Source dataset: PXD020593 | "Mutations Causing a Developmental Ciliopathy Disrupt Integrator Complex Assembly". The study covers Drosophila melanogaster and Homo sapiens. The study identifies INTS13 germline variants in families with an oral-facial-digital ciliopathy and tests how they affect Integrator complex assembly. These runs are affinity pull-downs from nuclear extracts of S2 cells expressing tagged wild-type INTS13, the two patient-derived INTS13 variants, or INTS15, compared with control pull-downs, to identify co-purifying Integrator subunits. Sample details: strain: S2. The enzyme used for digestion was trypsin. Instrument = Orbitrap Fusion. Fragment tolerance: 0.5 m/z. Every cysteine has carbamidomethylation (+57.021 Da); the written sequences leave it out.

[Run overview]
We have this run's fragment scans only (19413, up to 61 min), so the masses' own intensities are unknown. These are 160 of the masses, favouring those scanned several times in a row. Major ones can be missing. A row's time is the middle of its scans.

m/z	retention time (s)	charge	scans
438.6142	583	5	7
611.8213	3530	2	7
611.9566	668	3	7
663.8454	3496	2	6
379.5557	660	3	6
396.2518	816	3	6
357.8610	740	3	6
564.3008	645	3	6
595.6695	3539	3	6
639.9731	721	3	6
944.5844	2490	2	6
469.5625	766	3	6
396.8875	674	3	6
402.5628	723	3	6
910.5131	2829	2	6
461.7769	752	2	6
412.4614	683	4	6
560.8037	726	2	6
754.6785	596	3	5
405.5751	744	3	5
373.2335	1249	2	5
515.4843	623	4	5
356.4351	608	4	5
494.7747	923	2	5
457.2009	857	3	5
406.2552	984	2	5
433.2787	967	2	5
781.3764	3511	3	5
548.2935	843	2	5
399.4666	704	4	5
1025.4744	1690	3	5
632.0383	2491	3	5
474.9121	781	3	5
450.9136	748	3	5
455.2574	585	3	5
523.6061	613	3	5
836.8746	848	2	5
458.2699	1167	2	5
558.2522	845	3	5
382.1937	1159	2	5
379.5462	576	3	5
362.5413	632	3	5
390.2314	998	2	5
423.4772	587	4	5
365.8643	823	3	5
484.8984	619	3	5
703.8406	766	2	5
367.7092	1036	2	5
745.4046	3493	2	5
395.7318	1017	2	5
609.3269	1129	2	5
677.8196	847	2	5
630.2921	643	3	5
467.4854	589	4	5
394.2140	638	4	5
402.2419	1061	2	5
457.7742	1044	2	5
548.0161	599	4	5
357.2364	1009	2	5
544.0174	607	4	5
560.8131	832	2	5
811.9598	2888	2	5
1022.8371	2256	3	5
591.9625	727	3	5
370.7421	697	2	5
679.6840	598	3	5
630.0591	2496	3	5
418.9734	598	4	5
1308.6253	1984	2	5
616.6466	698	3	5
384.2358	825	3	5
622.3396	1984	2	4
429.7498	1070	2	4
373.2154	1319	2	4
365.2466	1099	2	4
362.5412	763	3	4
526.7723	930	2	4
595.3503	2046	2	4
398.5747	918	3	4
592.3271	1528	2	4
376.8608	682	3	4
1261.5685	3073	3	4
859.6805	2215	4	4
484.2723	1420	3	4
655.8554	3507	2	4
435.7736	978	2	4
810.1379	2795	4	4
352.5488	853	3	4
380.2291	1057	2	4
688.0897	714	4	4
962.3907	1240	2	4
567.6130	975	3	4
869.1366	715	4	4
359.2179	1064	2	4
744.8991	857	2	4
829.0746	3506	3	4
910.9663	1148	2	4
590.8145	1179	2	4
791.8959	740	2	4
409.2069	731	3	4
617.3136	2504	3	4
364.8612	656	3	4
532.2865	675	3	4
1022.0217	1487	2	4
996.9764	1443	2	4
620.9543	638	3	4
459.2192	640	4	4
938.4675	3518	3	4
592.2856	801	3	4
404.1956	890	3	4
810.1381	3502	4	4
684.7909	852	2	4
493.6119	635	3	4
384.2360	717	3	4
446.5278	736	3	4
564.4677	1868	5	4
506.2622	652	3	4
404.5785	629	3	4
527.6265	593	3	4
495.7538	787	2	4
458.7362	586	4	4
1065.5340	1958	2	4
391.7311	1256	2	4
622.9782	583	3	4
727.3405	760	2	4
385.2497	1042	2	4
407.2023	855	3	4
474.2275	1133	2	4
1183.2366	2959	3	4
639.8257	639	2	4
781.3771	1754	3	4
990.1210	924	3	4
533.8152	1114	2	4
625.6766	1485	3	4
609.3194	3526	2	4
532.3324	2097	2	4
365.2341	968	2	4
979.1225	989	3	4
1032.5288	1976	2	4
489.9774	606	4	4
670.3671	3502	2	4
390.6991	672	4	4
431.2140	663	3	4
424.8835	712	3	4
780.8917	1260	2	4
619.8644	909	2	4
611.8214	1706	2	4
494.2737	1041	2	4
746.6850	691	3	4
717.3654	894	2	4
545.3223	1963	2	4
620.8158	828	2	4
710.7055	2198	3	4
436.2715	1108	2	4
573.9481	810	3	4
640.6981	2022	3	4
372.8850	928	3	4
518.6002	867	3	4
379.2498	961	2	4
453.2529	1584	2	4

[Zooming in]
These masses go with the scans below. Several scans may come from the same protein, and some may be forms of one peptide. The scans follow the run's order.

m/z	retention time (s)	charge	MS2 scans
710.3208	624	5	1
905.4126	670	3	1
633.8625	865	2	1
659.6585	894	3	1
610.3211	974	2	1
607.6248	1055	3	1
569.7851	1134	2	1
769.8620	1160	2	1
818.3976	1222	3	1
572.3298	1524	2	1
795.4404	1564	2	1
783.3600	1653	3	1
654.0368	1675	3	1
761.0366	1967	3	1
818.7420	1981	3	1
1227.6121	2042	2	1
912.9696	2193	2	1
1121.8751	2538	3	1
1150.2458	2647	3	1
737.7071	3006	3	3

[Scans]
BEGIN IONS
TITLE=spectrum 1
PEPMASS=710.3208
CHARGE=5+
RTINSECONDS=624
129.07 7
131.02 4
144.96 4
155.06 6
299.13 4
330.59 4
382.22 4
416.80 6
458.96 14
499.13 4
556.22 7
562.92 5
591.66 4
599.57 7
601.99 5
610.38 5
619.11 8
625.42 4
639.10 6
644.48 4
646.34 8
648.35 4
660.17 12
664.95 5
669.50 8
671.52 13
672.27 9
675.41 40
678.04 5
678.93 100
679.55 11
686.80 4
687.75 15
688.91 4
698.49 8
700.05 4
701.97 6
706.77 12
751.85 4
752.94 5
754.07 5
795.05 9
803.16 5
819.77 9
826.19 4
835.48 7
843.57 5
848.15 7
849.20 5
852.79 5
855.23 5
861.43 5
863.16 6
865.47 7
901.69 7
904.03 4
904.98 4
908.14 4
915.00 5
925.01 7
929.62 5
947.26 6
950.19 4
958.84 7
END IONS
What each peak is:
- 660.17: y6
- 687.75: y14²⁺
- 382.22: b5-H2O
- 819.77: b19-H2O²⁺ or b19-NH3²⁺
Peptide candidates:
- GTPGSGSSQSNGHNSGAN(deam)GSTGSSVHLAGAGAHPSNTNK, probability 45%
- GTPGSGSSQSN(deam)GHNSGANGSTGSSVHLAGAGAHPSNTNK, probability 20%
Source protein: RH61522p (EG:115C2.8, Q8MRZ9), if the peptide is right

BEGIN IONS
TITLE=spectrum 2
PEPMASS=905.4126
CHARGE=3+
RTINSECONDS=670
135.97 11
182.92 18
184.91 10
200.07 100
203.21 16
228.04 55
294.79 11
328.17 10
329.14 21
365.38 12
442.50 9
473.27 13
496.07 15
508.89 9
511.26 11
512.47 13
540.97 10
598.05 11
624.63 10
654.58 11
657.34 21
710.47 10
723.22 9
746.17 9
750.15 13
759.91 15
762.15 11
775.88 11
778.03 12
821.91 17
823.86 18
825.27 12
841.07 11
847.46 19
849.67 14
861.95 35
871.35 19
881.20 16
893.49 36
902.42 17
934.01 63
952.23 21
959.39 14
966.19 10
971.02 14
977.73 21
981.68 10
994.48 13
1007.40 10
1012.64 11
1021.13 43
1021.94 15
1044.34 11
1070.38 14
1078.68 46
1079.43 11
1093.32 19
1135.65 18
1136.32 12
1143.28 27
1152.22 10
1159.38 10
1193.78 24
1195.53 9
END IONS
What each peak is:
- 473.27: y4
- 657.34: y6
- 902.42: y9
- 959.39: y10
- 1159.38: y12
- 512.47: y16³⁺
- 861.95: y18²⁺
- 934.01: y20²⁺
- 977.73: y21²⁺
- 1021.13: y22²⁺
- 1078.68: y23²⁺
- 1143.28: y24²⁺
- 1193.78: y25²⁺
- 228.04: b2
- 329.14: b3
- 200.07: a2
Peptide candidates:
- NLTTEDSSGSSTSNSSAEGSGTPSPTKK, probability 99%
Source protein: LD27564p (Dmel\CG9986, Q9VAU6)

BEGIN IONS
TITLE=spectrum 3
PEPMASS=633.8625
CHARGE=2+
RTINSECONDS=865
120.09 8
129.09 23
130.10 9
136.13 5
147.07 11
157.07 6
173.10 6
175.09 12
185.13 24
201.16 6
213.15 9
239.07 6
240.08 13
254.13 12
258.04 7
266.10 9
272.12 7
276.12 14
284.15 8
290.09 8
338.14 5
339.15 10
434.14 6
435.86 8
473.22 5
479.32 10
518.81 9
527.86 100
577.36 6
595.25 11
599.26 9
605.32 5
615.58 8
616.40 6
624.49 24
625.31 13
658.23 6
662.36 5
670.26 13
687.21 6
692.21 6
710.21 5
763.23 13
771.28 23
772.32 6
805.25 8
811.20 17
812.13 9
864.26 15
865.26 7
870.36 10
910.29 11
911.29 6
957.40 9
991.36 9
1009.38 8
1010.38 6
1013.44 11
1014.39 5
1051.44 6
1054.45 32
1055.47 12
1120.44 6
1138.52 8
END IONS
What each peak is:
- 175.09: y1
- 599.26: y5
- 670.26: y6
- 771.28: y7
- 870.36: y8
- 435.86: y8²⁺
- 957.40: y9
- 479.32: y9²⁺
- 1054.45: y10
- 527.86: y10²⁺
- 577.36: y11²⁺
- 213.15: b2
- 157.07: y1-H2O
- 518.81: y10-H2O²⁺
- 185.13: a2
- 772.32: y7 M+1
- 1055.47: y10 M+1
Peptide candidates:
- IVPSVTASHSLR, probability 99%
Source protein: Host cell factor (Hcf, Q9V4C8)

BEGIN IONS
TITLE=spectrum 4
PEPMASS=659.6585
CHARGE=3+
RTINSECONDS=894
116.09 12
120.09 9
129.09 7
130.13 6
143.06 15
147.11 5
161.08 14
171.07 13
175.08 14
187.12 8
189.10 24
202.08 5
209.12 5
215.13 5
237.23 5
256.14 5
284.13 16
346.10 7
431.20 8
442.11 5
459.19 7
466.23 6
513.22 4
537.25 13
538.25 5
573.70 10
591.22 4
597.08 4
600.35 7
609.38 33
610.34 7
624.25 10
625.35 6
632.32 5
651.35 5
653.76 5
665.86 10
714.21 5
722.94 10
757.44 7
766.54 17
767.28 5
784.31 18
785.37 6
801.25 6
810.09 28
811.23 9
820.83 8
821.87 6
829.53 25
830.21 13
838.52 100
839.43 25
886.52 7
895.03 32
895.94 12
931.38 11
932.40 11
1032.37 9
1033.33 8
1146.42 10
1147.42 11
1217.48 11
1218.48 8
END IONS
What each peak is:
- 175.08: y1
- 537.25: y4
- 624.25: y5
- 784.31: y6
- 931.38: y7
- 466.23: y7²⁺
- 1032.37: y8
- 1146.42: y9
- 573.70: y9²⁺
- 1217.48: y10
- 609.38: y10²⁺
- 665.86: y11²⁺
- 722.94: y12²⁺
- 766.54: y13²⁺
- 810.09: y14²⁺
- 838.52: y15²⁺
- 895.03: y16²⁺
- 189.10: b2
- 767.28: y6-NH3
- 600.35: y10-H2O²⁺
- 757.44: y13-H2O²⁺
- 284.13: b3-H2O
- 161.08: a2
- 653.76: p-H2O³⁺
- 120.09: immonium F
- 538.25: y4 M+1
- 785.37: y6 M+1
- 1218.48: y10 M+1
Peptide candidates:
- STIGSSNIANTFCSPHKR, probability 99%
Source protein: Host cell factor (Hcf, Q9V4C8)

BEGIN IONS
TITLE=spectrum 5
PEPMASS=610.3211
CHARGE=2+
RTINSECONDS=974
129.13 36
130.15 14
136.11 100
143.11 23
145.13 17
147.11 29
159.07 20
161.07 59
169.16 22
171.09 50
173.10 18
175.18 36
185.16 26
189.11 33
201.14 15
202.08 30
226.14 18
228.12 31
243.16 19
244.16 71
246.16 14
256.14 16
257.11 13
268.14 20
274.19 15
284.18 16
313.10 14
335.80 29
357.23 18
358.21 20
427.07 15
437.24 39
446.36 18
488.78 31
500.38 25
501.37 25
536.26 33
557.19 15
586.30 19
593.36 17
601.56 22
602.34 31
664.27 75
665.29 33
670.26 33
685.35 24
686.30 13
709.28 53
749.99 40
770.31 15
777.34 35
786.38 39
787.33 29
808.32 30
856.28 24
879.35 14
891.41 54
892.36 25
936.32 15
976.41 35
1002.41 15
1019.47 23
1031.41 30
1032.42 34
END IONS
What each peak is:
- 147.11: y1
- 244.16: y2
- 357.23: y3
- 586.30: y5
- 685.35: y6
- 786.38: y7
- 1031.41: y10
- 189.11: b2
- 246.16: b3
- 976.41: b10
- 129.13: y1-H2O
- 226.14: y2-H2O
- 171.09: b2-H2O
- 228.12: b3-H2O
- 161.07: a2
- 601.56: p-H2O²⁺
- 686.30: y6 M+1
Peptide candidates:
- TSGGMTVQTLPK, probability 99%
Source protein: Host cell factor (Hcf, Q9V4C8)

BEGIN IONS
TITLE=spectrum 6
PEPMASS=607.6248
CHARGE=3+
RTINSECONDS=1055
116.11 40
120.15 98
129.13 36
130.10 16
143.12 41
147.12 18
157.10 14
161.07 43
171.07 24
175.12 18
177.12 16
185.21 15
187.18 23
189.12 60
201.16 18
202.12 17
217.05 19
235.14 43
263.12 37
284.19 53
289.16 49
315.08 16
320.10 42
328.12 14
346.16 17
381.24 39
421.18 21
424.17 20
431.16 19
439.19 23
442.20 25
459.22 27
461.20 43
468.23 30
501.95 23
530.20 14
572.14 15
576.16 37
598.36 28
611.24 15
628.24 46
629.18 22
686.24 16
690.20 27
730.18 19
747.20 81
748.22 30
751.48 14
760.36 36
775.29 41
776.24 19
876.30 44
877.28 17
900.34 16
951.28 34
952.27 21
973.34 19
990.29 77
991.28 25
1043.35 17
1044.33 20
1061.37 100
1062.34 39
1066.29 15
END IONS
Compared with scan 4, the neutral mass is about 156.10 Da lighter. Recurring here: that scan's b2. Shifted by that mass: that scan's y4 to 381.24 (y3 here), y5 to 468.23 (y4 here), y6 to 628.24 (y5 here), y7 to 775.29 (y6 here), y8 to 876.30 (y7 here).
What each peak is:
- 147.12: y1
- 284.19: y2
- 381.24: y3
- 468.23: y4
- 628.24: y5
- 775.29: y6
- 876.30: y7
- 990.29: y8
- 1061.37: y9
- 189.12: b2
- 129.13: y1-H2O
- 611.24: y5-NH3
- 751.48: y14-H2O²⁺
- 171.07: b2-H2O
- 161.07: a2
- 760.36: b8 or y14²⁺
- 120.15: immonium F
- 629.18: y5 M+1
- 776.24: y6 M+1
- 877.28: y7 M+1
- 991.28: y8 M+1
- 1062.34: y9 M+1
Peptide candidates:
- STIGSSNIANTFCSPHK, probability 99%
Source protein: Host cell factor (Hcf, Q9V4C8)

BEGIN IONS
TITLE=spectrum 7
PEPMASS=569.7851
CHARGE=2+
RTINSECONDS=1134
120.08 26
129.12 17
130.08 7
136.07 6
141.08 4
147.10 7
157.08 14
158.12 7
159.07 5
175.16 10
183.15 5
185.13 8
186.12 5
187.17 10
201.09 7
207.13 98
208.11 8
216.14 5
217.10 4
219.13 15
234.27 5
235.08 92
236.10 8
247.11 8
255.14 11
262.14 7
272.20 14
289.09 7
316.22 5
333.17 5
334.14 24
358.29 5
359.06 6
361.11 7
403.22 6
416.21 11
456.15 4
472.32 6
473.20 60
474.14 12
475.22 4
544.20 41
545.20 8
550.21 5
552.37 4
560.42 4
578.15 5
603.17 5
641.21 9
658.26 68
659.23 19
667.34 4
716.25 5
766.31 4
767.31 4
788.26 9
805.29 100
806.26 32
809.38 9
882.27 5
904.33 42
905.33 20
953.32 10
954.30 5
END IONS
What each peak is:
- 175.16: y1
- 272.20: y2
- 359.06: y3
- 416.21: y4
- 473.20: y5
- 544.20: y6
- 658.26: y7
- 805.29: y8
- 403.22: y8²⁺
- 904.33: y9
- 235.08: b2
- 334.14: b3
- 157.08: y1-H2O
- 255.14: y2-NH3
- 456.15: y5-NH3
- 641.21: y7-NH3
- 788.26: y8-NH3
- 316.22: b3-H2O
- 578.15: b5-NH3
- 207.13: a2
- 120.08: immonium F
- 474.14: y5 M+1
- 545.20: y6 M+1
- 659.23: y7 M+1
- 806.26: y8 M+1
- 905.33: y9 M+1
Peptide candidates:
- SFVFNAGGSPR, probability 99%
Source protein: Host cell factor (Hcf, Q9V4C8)

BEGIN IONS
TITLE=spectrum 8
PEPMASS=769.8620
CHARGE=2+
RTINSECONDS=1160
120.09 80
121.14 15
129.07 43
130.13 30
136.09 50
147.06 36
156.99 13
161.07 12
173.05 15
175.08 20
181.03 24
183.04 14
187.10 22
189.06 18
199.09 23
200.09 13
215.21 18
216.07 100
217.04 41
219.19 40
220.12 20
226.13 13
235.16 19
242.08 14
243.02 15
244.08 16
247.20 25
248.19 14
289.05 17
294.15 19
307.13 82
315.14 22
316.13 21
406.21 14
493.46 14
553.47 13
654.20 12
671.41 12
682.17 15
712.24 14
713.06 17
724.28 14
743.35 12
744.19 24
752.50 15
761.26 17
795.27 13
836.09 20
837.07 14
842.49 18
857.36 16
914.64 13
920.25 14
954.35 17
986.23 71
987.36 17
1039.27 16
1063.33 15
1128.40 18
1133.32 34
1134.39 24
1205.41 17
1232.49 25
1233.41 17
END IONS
What each peak is:
- 147.06: y1
- 307.13: y2
- 406.21: y3
- 682.17: y5
- 795.27: y6
- 1039.27: y8
- 712.24: y11²⁺
- 215.21: b2
- 744.19: b6
- 857.36: b7
- 986.23: b8
- 1133.32: b9
- 1232.49: b10
- 129.07: y1-H2O
- 289.05: y2-H2O
- 187.10: a2
- 120.09: immonium F
- 987.36: b8 M+1
- 1134.39: b9 M+1
- 1233.41: b10 M+1
Peptide candidates:
- DVEREDIEFVCK, probability 99%
Source protein: T-complex protein 1 subunit delta (CCT4, Q9VK69)

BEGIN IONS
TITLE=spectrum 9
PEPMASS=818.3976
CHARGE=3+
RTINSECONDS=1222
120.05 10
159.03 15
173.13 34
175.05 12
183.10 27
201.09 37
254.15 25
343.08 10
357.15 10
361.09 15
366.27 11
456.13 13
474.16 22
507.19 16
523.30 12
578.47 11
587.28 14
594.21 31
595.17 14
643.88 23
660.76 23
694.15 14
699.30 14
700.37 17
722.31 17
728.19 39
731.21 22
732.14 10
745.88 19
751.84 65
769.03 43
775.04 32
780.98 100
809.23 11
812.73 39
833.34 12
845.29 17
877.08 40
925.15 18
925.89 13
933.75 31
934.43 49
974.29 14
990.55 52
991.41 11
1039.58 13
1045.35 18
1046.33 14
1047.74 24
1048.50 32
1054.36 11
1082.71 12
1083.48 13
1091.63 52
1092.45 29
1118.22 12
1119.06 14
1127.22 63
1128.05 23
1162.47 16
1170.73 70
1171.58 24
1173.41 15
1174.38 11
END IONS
What each peak is:
- 175.05: y1
- 507.19: y4
- 594.21: y5
- 731.21: y6
- 366.27: y6²⁺
- 845.29: y7
- 1045.35: y9
- 523.30: y9²⁺
- 1173.41: y10
- 643.88: y11²⁺
- 700.37: y12²⁺
- 769.03: y13²⁺
- 833.34: y14²⁺
- 877.08: y15²⁺
- 934.43: y16²⁺
- 990.55: y17²⁺
- 660.76: y17³⁺
- 1048.50: y18²⁺
- 1091.63: y19²⁺
- 728.19: y19³⁺
- 1127.22: y20²⁺
- 751.84: y20³⁺
- 1170.73: y21²⁺
- 780.98: y21³⁺
- 201.09: b2
- 474.16: b5
- 587.28: b6
- 1054.36: b10
- 1047.74: b19²⁺
- 343.08: y3-NH3
- 1118.22: y20-H2O²⁺
- 183.10: b2-H2O
- 456.13: b5-H2O
- 173.13: a2
- 254.15: b3-H2O or y4²⁺
- 974.29: y8 or b18²⁺
- 812.73: p-H2O³⁺
- 120.05: immonium F
- 595.17: y5 M+1
- 732.14: y6 M+1
- 1046.33: y9 M+1
- 1174.38: y10 M+1
Peptide candidates:
- ISASDLNSEHIIQAENHSFANR, probability 99%
Source protein: Host cell factor (Hcf, Q9V4C8)

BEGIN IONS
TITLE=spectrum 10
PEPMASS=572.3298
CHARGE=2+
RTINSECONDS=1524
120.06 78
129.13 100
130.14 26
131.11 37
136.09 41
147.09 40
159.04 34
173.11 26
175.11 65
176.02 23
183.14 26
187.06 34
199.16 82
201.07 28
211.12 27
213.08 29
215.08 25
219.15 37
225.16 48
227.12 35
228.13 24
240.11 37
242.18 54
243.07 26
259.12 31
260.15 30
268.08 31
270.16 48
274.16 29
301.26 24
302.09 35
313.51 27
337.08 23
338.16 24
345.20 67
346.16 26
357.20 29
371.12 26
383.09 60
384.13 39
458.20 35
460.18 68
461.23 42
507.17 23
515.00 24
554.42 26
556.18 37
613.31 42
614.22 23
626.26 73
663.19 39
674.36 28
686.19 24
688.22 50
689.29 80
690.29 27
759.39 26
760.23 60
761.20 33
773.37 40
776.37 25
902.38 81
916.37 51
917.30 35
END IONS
What each peak is:
- 175.11: y1
- 626.26: y5
- 773.37: y6
- 902.38: y7
- 242.18: b2
- 371.12: b3
- 270.16: y2-H2O
- 120.06: immonium F
Peptide candidates:
- LQEFPLQLR, probability 95%
Source protein: GM01152p (Dmel\CG3040, Q9W3T9)

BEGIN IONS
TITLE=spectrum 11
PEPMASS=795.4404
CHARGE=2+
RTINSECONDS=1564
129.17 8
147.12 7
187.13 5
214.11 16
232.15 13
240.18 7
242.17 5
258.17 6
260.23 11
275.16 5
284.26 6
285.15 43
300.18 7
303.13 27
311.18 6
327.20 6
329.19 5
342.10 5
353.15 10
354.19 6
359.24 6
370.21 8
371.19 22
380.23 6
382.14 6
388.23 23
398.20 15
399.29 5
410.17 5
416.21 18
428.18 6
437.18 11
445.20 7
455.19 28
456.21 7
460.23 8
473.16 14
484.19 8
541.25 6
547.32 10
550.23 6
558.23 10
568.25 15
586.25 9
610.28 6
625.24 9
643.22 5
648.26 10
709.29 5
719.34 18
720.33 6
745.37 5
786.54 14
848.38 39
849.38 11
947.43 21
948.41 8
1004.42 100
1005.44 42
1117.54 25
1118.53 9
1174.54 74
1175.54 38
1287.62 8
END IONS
What each peak is:
- 147.12: y1
- 260.23: y2
- 359.24: y3
- 460.23: y4
- 547.32: y5
- 648.26: y6
- 719.34: y7
- 848.38: y8
- 947.43: y9
- 1004.42: y10
- 1117.54: y11
- 1174.54: y12
- 1287.62: y13
- 232.15: b3
- 303.13: b4
- 416.21: b5
- 473.16: b6
- 586.25: b7
- 643.22: b8
- 242.17: y2-H2O
- 342.10: y3-NH3
- 550.23: y11-H2O²⁺
- 214.11: b3-H2O
- 285.15: b4-H2O
- 398.20: b5-H2O
- 455.19: b6-H2O
- 568.25: b7-H2O
- 625.24: b8-H2O
- 275.16: a4
- 388.23: a5
- 445.20: a6
- 558.23: a7
- 786.54: p-H2O²⁺
- 399.29: b5-H2O M+1
- 456.21: b6-H2O M+1
- 720.33: y7 M+1
- 849.38: y8 M+1
- 948.41: y9 M+1
- 1005.44: y10 M+1
- 1118.53: y11 M+1
- 1175.54: y12 M+1
Peptide candidates:
- SGSALGLGVEATSTVLK, probability 99%
Source protein: Host cell factor (Hcf, Q9V4C8)

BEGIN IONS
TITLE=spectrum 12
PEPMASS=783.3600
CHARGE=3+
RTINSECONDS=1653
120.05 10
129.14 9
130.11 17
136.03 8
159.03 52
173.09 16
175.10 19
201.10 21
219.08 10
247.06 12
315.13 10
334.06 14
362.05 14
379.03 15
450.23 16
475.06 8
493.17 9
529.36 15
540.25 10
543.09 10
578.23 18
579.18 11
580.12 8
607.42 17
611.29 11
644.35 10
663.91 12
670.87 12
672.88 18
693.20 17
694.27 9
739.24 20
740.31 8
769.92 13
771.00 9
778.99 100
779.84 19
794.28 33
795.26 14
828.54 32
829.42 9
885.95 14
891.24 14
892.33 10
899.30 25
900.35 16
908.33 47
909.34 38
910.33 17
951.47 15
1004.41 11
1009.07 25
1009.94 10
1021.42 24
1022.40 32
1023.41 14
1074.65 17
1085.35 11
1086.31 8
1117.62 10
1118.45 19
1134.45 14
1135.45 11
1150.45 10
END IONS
What each peak is:
- 175.10: y1
- 379.03: y3
- 794.28: y7
- 909.34: y8
- 1022.40: y9
- 1150.45: y10
- 644.35: y11²⁺
- 778.99: y14²⁺
- 828.54: y15²⁺
- 885.95: y16²⁺
- 951.47: y17²⁺
- 1009.07: y18²⁺
- 1074.65: y19²⁺
- 1118.45: y20²⁺
- 201.10: b2
- 578.23: b5
- 693.20: b6
- 173.09: a2
- 663.91: b12²⁺ or y12-H2O²⁺
- 120.05: immonium F
- 694.27: b6 M+1
- 795.26: y7 M+1
- 910.33: y8 M+1
- 1023.41: y9 M+1
Peptide candidates:
- ISMDMDVPDGHQLDSNLTGFR, probability 99%
Source protein: Host cell factor (Hcf, Q9V4C8)

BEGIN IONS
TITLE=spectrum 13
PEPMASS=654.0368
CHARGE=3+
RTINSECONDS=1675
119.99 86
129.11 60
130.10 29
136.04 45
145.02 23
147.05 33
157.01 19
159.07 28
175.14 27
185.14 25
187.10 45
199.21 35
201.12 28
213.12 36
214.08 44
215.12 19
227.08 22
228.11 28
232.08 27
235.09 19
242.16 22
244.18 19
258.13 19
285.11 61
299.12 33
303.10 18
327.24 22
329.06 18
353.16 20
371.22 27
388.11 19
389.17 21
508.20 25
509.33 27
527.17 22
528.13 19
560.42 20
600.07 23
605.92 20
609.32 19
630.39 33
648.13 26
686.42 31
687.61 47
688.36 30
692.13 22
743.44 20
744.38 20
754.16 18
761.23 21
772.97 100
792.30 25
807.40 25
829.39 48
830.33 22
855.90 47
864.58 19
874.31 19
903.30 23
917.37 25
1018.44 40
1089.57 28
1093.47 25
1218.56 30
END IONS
Relative to scan 11, this peptide measures about 370.22 Da heavier. The peaks in common include scan 11's b3, b4 and y1. Shifted by that mass: that scan's y2 to 630.39 (y5 here), y5 to 917.37 (y8 here), y6 to 1018.44 (y9 here), y7 to 1089.57 (y10 here), y8 to 1218.56 (y11 here).
What each peak is:
- 147.05: y1
- 389.17: y3
- 630.39: y5
- 917.37: y8
- 1018.44: y9
- 1089.57: y10
- 1218.56: y11
- 687.61: y13²⁺
- 772.97: y15²⁺
- 829.39: y16²⁺
- 145.02: b2
- 232.08: b3
- 303.10: b4
- 129.11: y1-H2O
- 258.13: y2-H2O
- 648.13: p-H2O³⁺
Peptide candidates:
- SGSALGLGVEATSTVLKLEK, probability 99%
Source protein: Host cell factor (Hcf, Q9V4C8)

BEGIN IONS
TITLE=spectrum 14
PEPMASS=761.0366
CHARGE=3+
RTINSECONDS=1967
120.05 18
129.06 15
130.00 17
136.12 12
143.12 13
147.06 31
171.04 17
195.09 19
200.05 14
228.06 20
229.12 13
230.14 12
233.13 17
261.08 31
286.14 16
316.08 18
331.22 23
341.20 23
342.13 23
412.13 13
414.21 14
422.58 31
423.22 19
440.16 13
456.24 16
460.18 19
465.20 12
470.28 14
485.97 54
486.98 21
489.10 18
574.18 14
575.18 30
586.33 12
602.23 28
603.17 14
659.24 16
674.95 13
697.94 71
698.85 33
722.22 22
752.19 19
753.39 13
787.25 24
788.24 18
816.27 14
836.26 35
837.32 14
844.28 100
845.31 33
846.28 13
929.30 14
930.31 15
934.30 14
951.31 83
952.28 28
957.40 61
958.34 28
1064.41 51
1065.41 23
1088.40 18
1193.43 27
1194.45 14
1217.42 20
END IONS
What each peak is:
- 147.06: y1
- 331.22: y3
- 460.18: y4
- 575.18: y5
- 722.22: y6
- 836.26: y7
- 951.31: y8
- 1064.41: y9
- 1193.43: y10
- 195.09: b2
- 489.10: b4
- 602.23: b5
- 659.24: b6
- 787.25: b7
- 844.28: b8
- 422.58: b8²⁺
- 957.40: b9
- 1088.40: b10
- 1217.42: b11
- 130.00: y1-NH3
- 934.30: y8-NH3
- 574.18: a5
- 816.27: a8
- 120.05: immonium F
- 603.17: b5 M+1
- 837.32: y7 M+1
- 845.31: b8 M+1
- 952.28: y8 M+1
- 958.34: b9 M+1
- 1065.41: y9 M+1
- 1194.45: y10 M+1
Peptide candidates:
- GHFFLGQGLMEIDNFDEAIK, probability 99%
Source protein: E3 ubiquitin-protein ligase CHIP (STUB1, Q9XYW6)

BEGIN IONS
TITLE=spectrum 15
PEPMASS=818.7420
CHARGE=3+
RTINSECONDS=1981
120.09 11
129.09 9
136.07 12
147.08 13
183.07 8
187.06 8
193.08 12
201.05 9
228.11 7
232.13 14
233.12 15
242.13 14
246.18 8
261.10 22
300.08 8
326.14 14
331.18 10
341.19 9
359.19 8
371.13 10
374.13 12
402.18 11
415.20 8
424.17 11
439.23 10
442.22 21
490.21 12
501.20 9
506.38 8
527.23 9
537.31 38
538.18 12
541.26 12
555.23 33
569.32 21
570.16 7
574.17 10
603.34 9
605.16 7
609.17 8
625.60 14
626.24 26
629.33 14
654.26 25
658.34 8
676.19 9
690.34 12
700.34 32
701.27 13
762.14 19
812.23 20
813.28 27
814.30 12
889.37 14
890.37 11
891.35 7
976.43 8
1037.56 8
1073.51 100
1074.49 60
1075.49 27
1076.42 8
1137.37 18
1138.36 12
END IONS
What each peak is:
- 232.13: y2
- 331.18: y3
- 402.18: y4
- 501.20: y5
- 629.33: y6
- 700.34: y7
- 976.43: y9
- 1073.51: y10
- 537.31: y10²⁺
- 300.08: b3
- 415.20: b4
- 626.24: b6
- 812.23: b8
- 1137.37: b11
- 569.32: b11²⁺
- 625.60: b12²⁺
- 609.17: b6-NH3
- 136.07: immonium Y
- 701.27: y7 M+1
- 1074.49: y10 M+1
- 1138.36: b11 M+1
Peptide candidates:
- IGEDPNGEPNNLMPYIAQVAVGR, probability 99%
Source protein: UDP-glucose 4-epimerase (Gale, Q9W0P5)

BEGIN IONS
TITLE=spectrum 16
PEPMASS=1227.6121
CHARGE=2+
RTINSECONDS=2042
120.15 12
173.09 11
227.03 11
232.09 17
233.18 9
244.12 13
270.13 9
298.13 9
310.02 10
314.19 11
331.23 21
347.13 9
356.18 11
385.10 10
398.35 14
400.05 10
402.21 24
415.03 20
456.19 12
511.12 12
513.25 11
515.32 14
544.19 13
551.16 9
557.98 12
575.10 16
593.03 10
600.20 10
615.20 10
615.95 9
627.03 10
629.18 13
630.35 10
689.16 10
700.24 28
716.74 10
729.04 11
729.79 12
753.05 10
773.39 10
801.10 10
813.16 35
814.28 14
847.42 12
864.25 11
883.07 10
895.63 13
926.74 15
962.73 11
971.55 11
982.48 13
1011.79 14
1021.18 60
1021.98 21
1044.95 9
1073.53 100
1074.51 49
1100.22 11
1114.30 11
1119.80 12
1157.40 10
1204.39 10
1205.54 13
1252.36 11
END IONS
The same neutral mass as scan 15, at another charge. The peaks in common include scan 15's b4, y2, y3, y4, y6, y7 and y10.
What each peak is:
- 232.09: y2
- 331.23: y3
- 402.21: y4
- 629.18: y6
- 700.24: y7
- 813.16: y8
- 1073.53: y10
- 1204.39: y11
- 773.39: y14²⁺
- 415.03: b4
- 385.10: y4-NH3
- 814.28: y8 M+1
- 1074.51: y10 M+1
Peptide candidates:
- IGEDPNGEPNNLMPYIAQVAVGR, probability 99%
Source protein: UDP-glucose 4-epimerase (Gale, Q9W0P5)

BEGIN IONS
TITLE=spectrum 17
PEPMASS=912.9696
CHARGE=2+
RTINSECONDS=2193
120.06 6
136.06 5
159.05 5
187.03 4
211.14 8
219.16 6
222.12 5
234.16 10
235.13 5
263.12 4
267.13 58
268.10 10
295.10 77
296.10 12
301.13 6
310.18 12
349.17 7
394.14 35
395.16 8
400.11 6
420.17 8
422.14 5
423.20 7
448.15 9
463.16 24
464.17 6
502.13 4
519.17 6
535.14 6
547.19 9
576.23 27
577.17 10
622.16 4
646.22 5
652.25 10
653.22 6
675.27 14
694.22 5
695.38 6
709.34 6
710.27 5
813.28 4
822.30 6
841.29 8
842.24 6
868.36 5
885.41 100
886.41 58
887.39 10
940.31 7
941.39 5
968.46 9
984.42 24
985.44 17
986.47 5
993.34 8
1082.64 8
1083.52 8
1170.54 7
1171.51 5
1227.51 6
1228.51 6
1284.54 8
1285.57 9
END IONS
What each peak is:
- 234.16: y2
- 349.17: y3
- 463.16: y4
- 576.23: y5
- 675.27: y6
- 885.41: y8
- 984.42: y9
- 1170.54: y10
- 1227.51: y11
- 1284.54: y12
- 295.10: b2
- 394.14: b3
- 841.29: b7
- 940.31: b8
- 868.36: y8-NH3
- 267.13: a2
- 813.28: a7
- 120.06: immonium F
- 136.06: immonium Y
- 159.05: immonium W
- 395.16: b3 M+1
- 464.17: y4 M+1
- 577.17: y5 M+1
- 886.41: y8 M+1
- 941.39: b8 M+1
- 985.44: y9 M+1
- 1171.51: y10 M+1
Peptide candidates:
- MYVFGGWVPLVINDSK, probability 99%
Source protein: Host cell factor (Hcf, Q9V4C8)

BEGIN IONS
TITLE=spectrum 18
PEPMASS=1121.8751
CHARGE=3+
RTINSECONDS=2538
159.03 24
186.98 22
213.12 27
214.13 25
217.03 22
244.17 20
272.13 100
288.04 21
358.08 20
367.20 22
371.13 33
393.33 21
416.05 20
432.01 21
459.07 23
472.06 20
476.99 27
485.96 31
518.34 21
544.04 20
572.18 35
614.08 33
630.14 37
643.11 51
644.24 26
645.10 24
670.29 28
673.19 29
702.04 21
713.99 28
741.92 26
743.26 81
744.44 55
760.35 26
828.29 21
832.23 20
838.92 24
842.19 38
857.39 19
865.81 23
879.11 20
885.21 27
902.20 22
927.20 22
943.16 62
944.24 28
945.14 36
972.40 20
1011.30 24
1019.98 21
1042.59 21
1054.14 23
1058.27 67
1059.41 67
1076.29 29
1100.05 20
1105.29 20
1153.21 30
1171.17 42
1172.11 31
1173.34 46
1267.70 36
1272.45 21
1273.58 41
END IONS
What each peak is:
- 272.13: y2
- 371.13: y3
- 614.08: y5
- 743.26: y6
- 842.19: y7
- 943.16: y8
- 472.06: y8²⁺
- 1058.27: y9
- 1171.17: y10
- 1272.45: y11
- 476.99: b4
- 760.35: b7
- 643.11: b6-H2O
- 1153.21: b20²⁺ or y10-H2O
- 159.03: immonium W
- 644.24: b6-H2O M+1
- 944.24: y8 M+1
- 1172.11: y10 M+1
Peptide candidates:
- CTNTLAVLDLETMTWENVTLDTVEENVPR, probability 90%
Source protein: Host cell factor (Hcf, Q9V4C8)

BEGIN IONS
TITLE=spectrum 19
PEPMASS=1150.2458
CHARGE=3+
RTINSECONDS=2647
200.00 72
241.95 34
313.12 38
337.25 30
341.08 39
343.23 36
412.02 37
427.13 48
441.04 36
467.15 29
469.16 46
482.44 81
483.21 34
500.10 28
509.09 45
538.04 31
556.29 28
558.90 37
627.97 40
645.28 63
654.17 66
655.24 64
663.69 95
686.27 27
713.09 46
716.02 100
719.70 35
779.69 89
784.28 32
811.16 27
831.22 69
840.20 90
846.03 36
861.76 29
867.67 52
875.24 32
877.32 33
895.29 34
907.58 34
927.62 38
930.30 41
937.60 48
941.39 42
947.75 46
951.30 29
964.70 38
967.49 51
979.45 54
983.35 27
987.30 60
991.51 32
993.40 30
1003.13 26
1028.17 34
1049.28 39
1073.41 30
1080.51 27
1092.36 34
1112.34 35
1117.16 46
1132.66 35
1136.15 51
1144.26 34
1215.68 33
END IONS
What each peak is:
- 645.28: y4
- 831.22: y6
- 930.30: y7
- 987.30: y8
- 200.00: b2
- 313.12: b3
- 469.16: b5
- 654.17: b8
- 993.40: b11
- 875.24: b18²⁺
- 967.49: b20²⁺
- 1003.13: b21²⁺
- 1144.26: p-H2O³⁺
Peptide candidates:
- AQIVGGGAPEIEMALQLAALAQTVEGVDAYCFR, probability 90%
Source protein: T-complex protein 1 subunit delta (CCT4, Q9VK69)

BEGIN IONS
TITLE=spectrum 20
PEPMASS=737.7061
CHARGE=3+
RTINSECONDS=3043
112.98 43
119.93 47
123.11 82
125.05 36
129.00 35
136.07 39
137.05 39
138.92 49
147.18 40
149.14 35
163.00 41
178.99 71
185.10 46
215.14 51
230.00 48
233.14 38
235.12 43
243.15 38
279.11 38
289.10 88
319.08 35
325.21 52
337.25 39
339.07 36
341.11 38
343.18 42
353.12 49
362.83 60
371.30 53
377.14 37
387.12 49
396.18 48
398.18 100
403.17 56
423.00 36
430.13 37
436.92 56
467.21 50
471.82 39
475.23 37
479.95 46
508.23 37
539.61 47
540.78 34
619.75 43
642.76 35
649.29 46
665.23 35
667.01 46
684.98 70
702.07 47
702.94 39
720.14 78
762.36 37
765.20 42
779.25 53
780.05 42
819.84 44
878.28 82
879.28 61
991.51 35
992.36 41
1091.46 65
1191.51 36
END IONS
What each peak is: none made
Peptide candidates: no reliable match

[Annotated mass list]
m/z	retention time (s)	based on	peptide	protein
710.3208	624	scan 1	GTPGSGSSQSNGHNSGAN(deam)GSTGSSVHLAGAGAHPSNTNK (only a guess)	EG:115C2.8, if the peptide is right
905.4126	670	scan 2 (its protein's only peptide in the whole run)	NLTTEDSSGSSTSNSSAEGSGTPSPTKK	LD27564p (Q9VAU6) (rests on one peptide)
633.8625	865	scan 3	IVPSVTASHSLR	Hcf
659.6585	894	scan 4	STIGSSNIANTFCSPHKR	Hcf
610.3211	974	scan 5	TSGGMTVQTLPK	Hcf
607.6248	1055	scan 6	STIGSSNIANTFCSPHK	Hcf
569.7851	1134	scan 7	SFVFNAGGSPR	Hcf
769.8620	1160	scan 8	DVEREDIEFVCK	CCT4
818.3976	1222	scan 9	ISASDLNSEHIIQAENHSFANR	Hcf
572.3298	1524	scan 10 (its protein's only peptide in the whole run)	LQEFPLQLR	GM01152p (Q9W3T9) (rests on one peptide)
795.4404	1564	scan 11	SGSALGLGVEATSTVLK	Hcf
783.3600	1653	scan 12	ISMDMDVPDGHQLDSNLTGFR	Hcf
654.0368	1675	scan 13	SGSALGLGVEATSTVLKLEK	Hcf
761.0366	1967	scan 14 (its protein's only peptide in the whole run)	GHFFLGQGLMEIDNFDEAIK	STUB1 (rests on one peptide)
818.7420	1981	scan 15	IGEDPNGEPNNLMPYIAQVAVGR	Gale
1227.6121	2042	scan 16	IGEDPNGEPNNLMPYIAQVAVGR	Gale
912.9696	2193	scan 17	MYVFGGWVPLVINDSK	Hcf
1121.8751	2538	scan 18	CTNTLAVLDLETMTWENVTLDTVEENVPR	Hcf
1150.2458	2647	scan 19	AQIVGGGAPEIEMALQLAALAQTVEGVDAYCFR	CCT4
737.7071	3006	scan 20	not assigned	-

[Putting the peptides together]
- Scans 3, 4, 5, 6, 7, 9, 11, 12, 13, 17 and 18: 11 peptides of Host cell factor (Hcf, Q9V4C8). These scans cover residues 17-59, 309-324, 333-361, 477-496, 633-644, 709-720, 958-968 and 1476-1493 of its 1500 residues.
- Scans 8 and 19: 2 peptides of T-complex protein 1 subunit delta (CCT4, Q9VK69). These scans cover residues 321-332 and 413-445 of its 533 residues.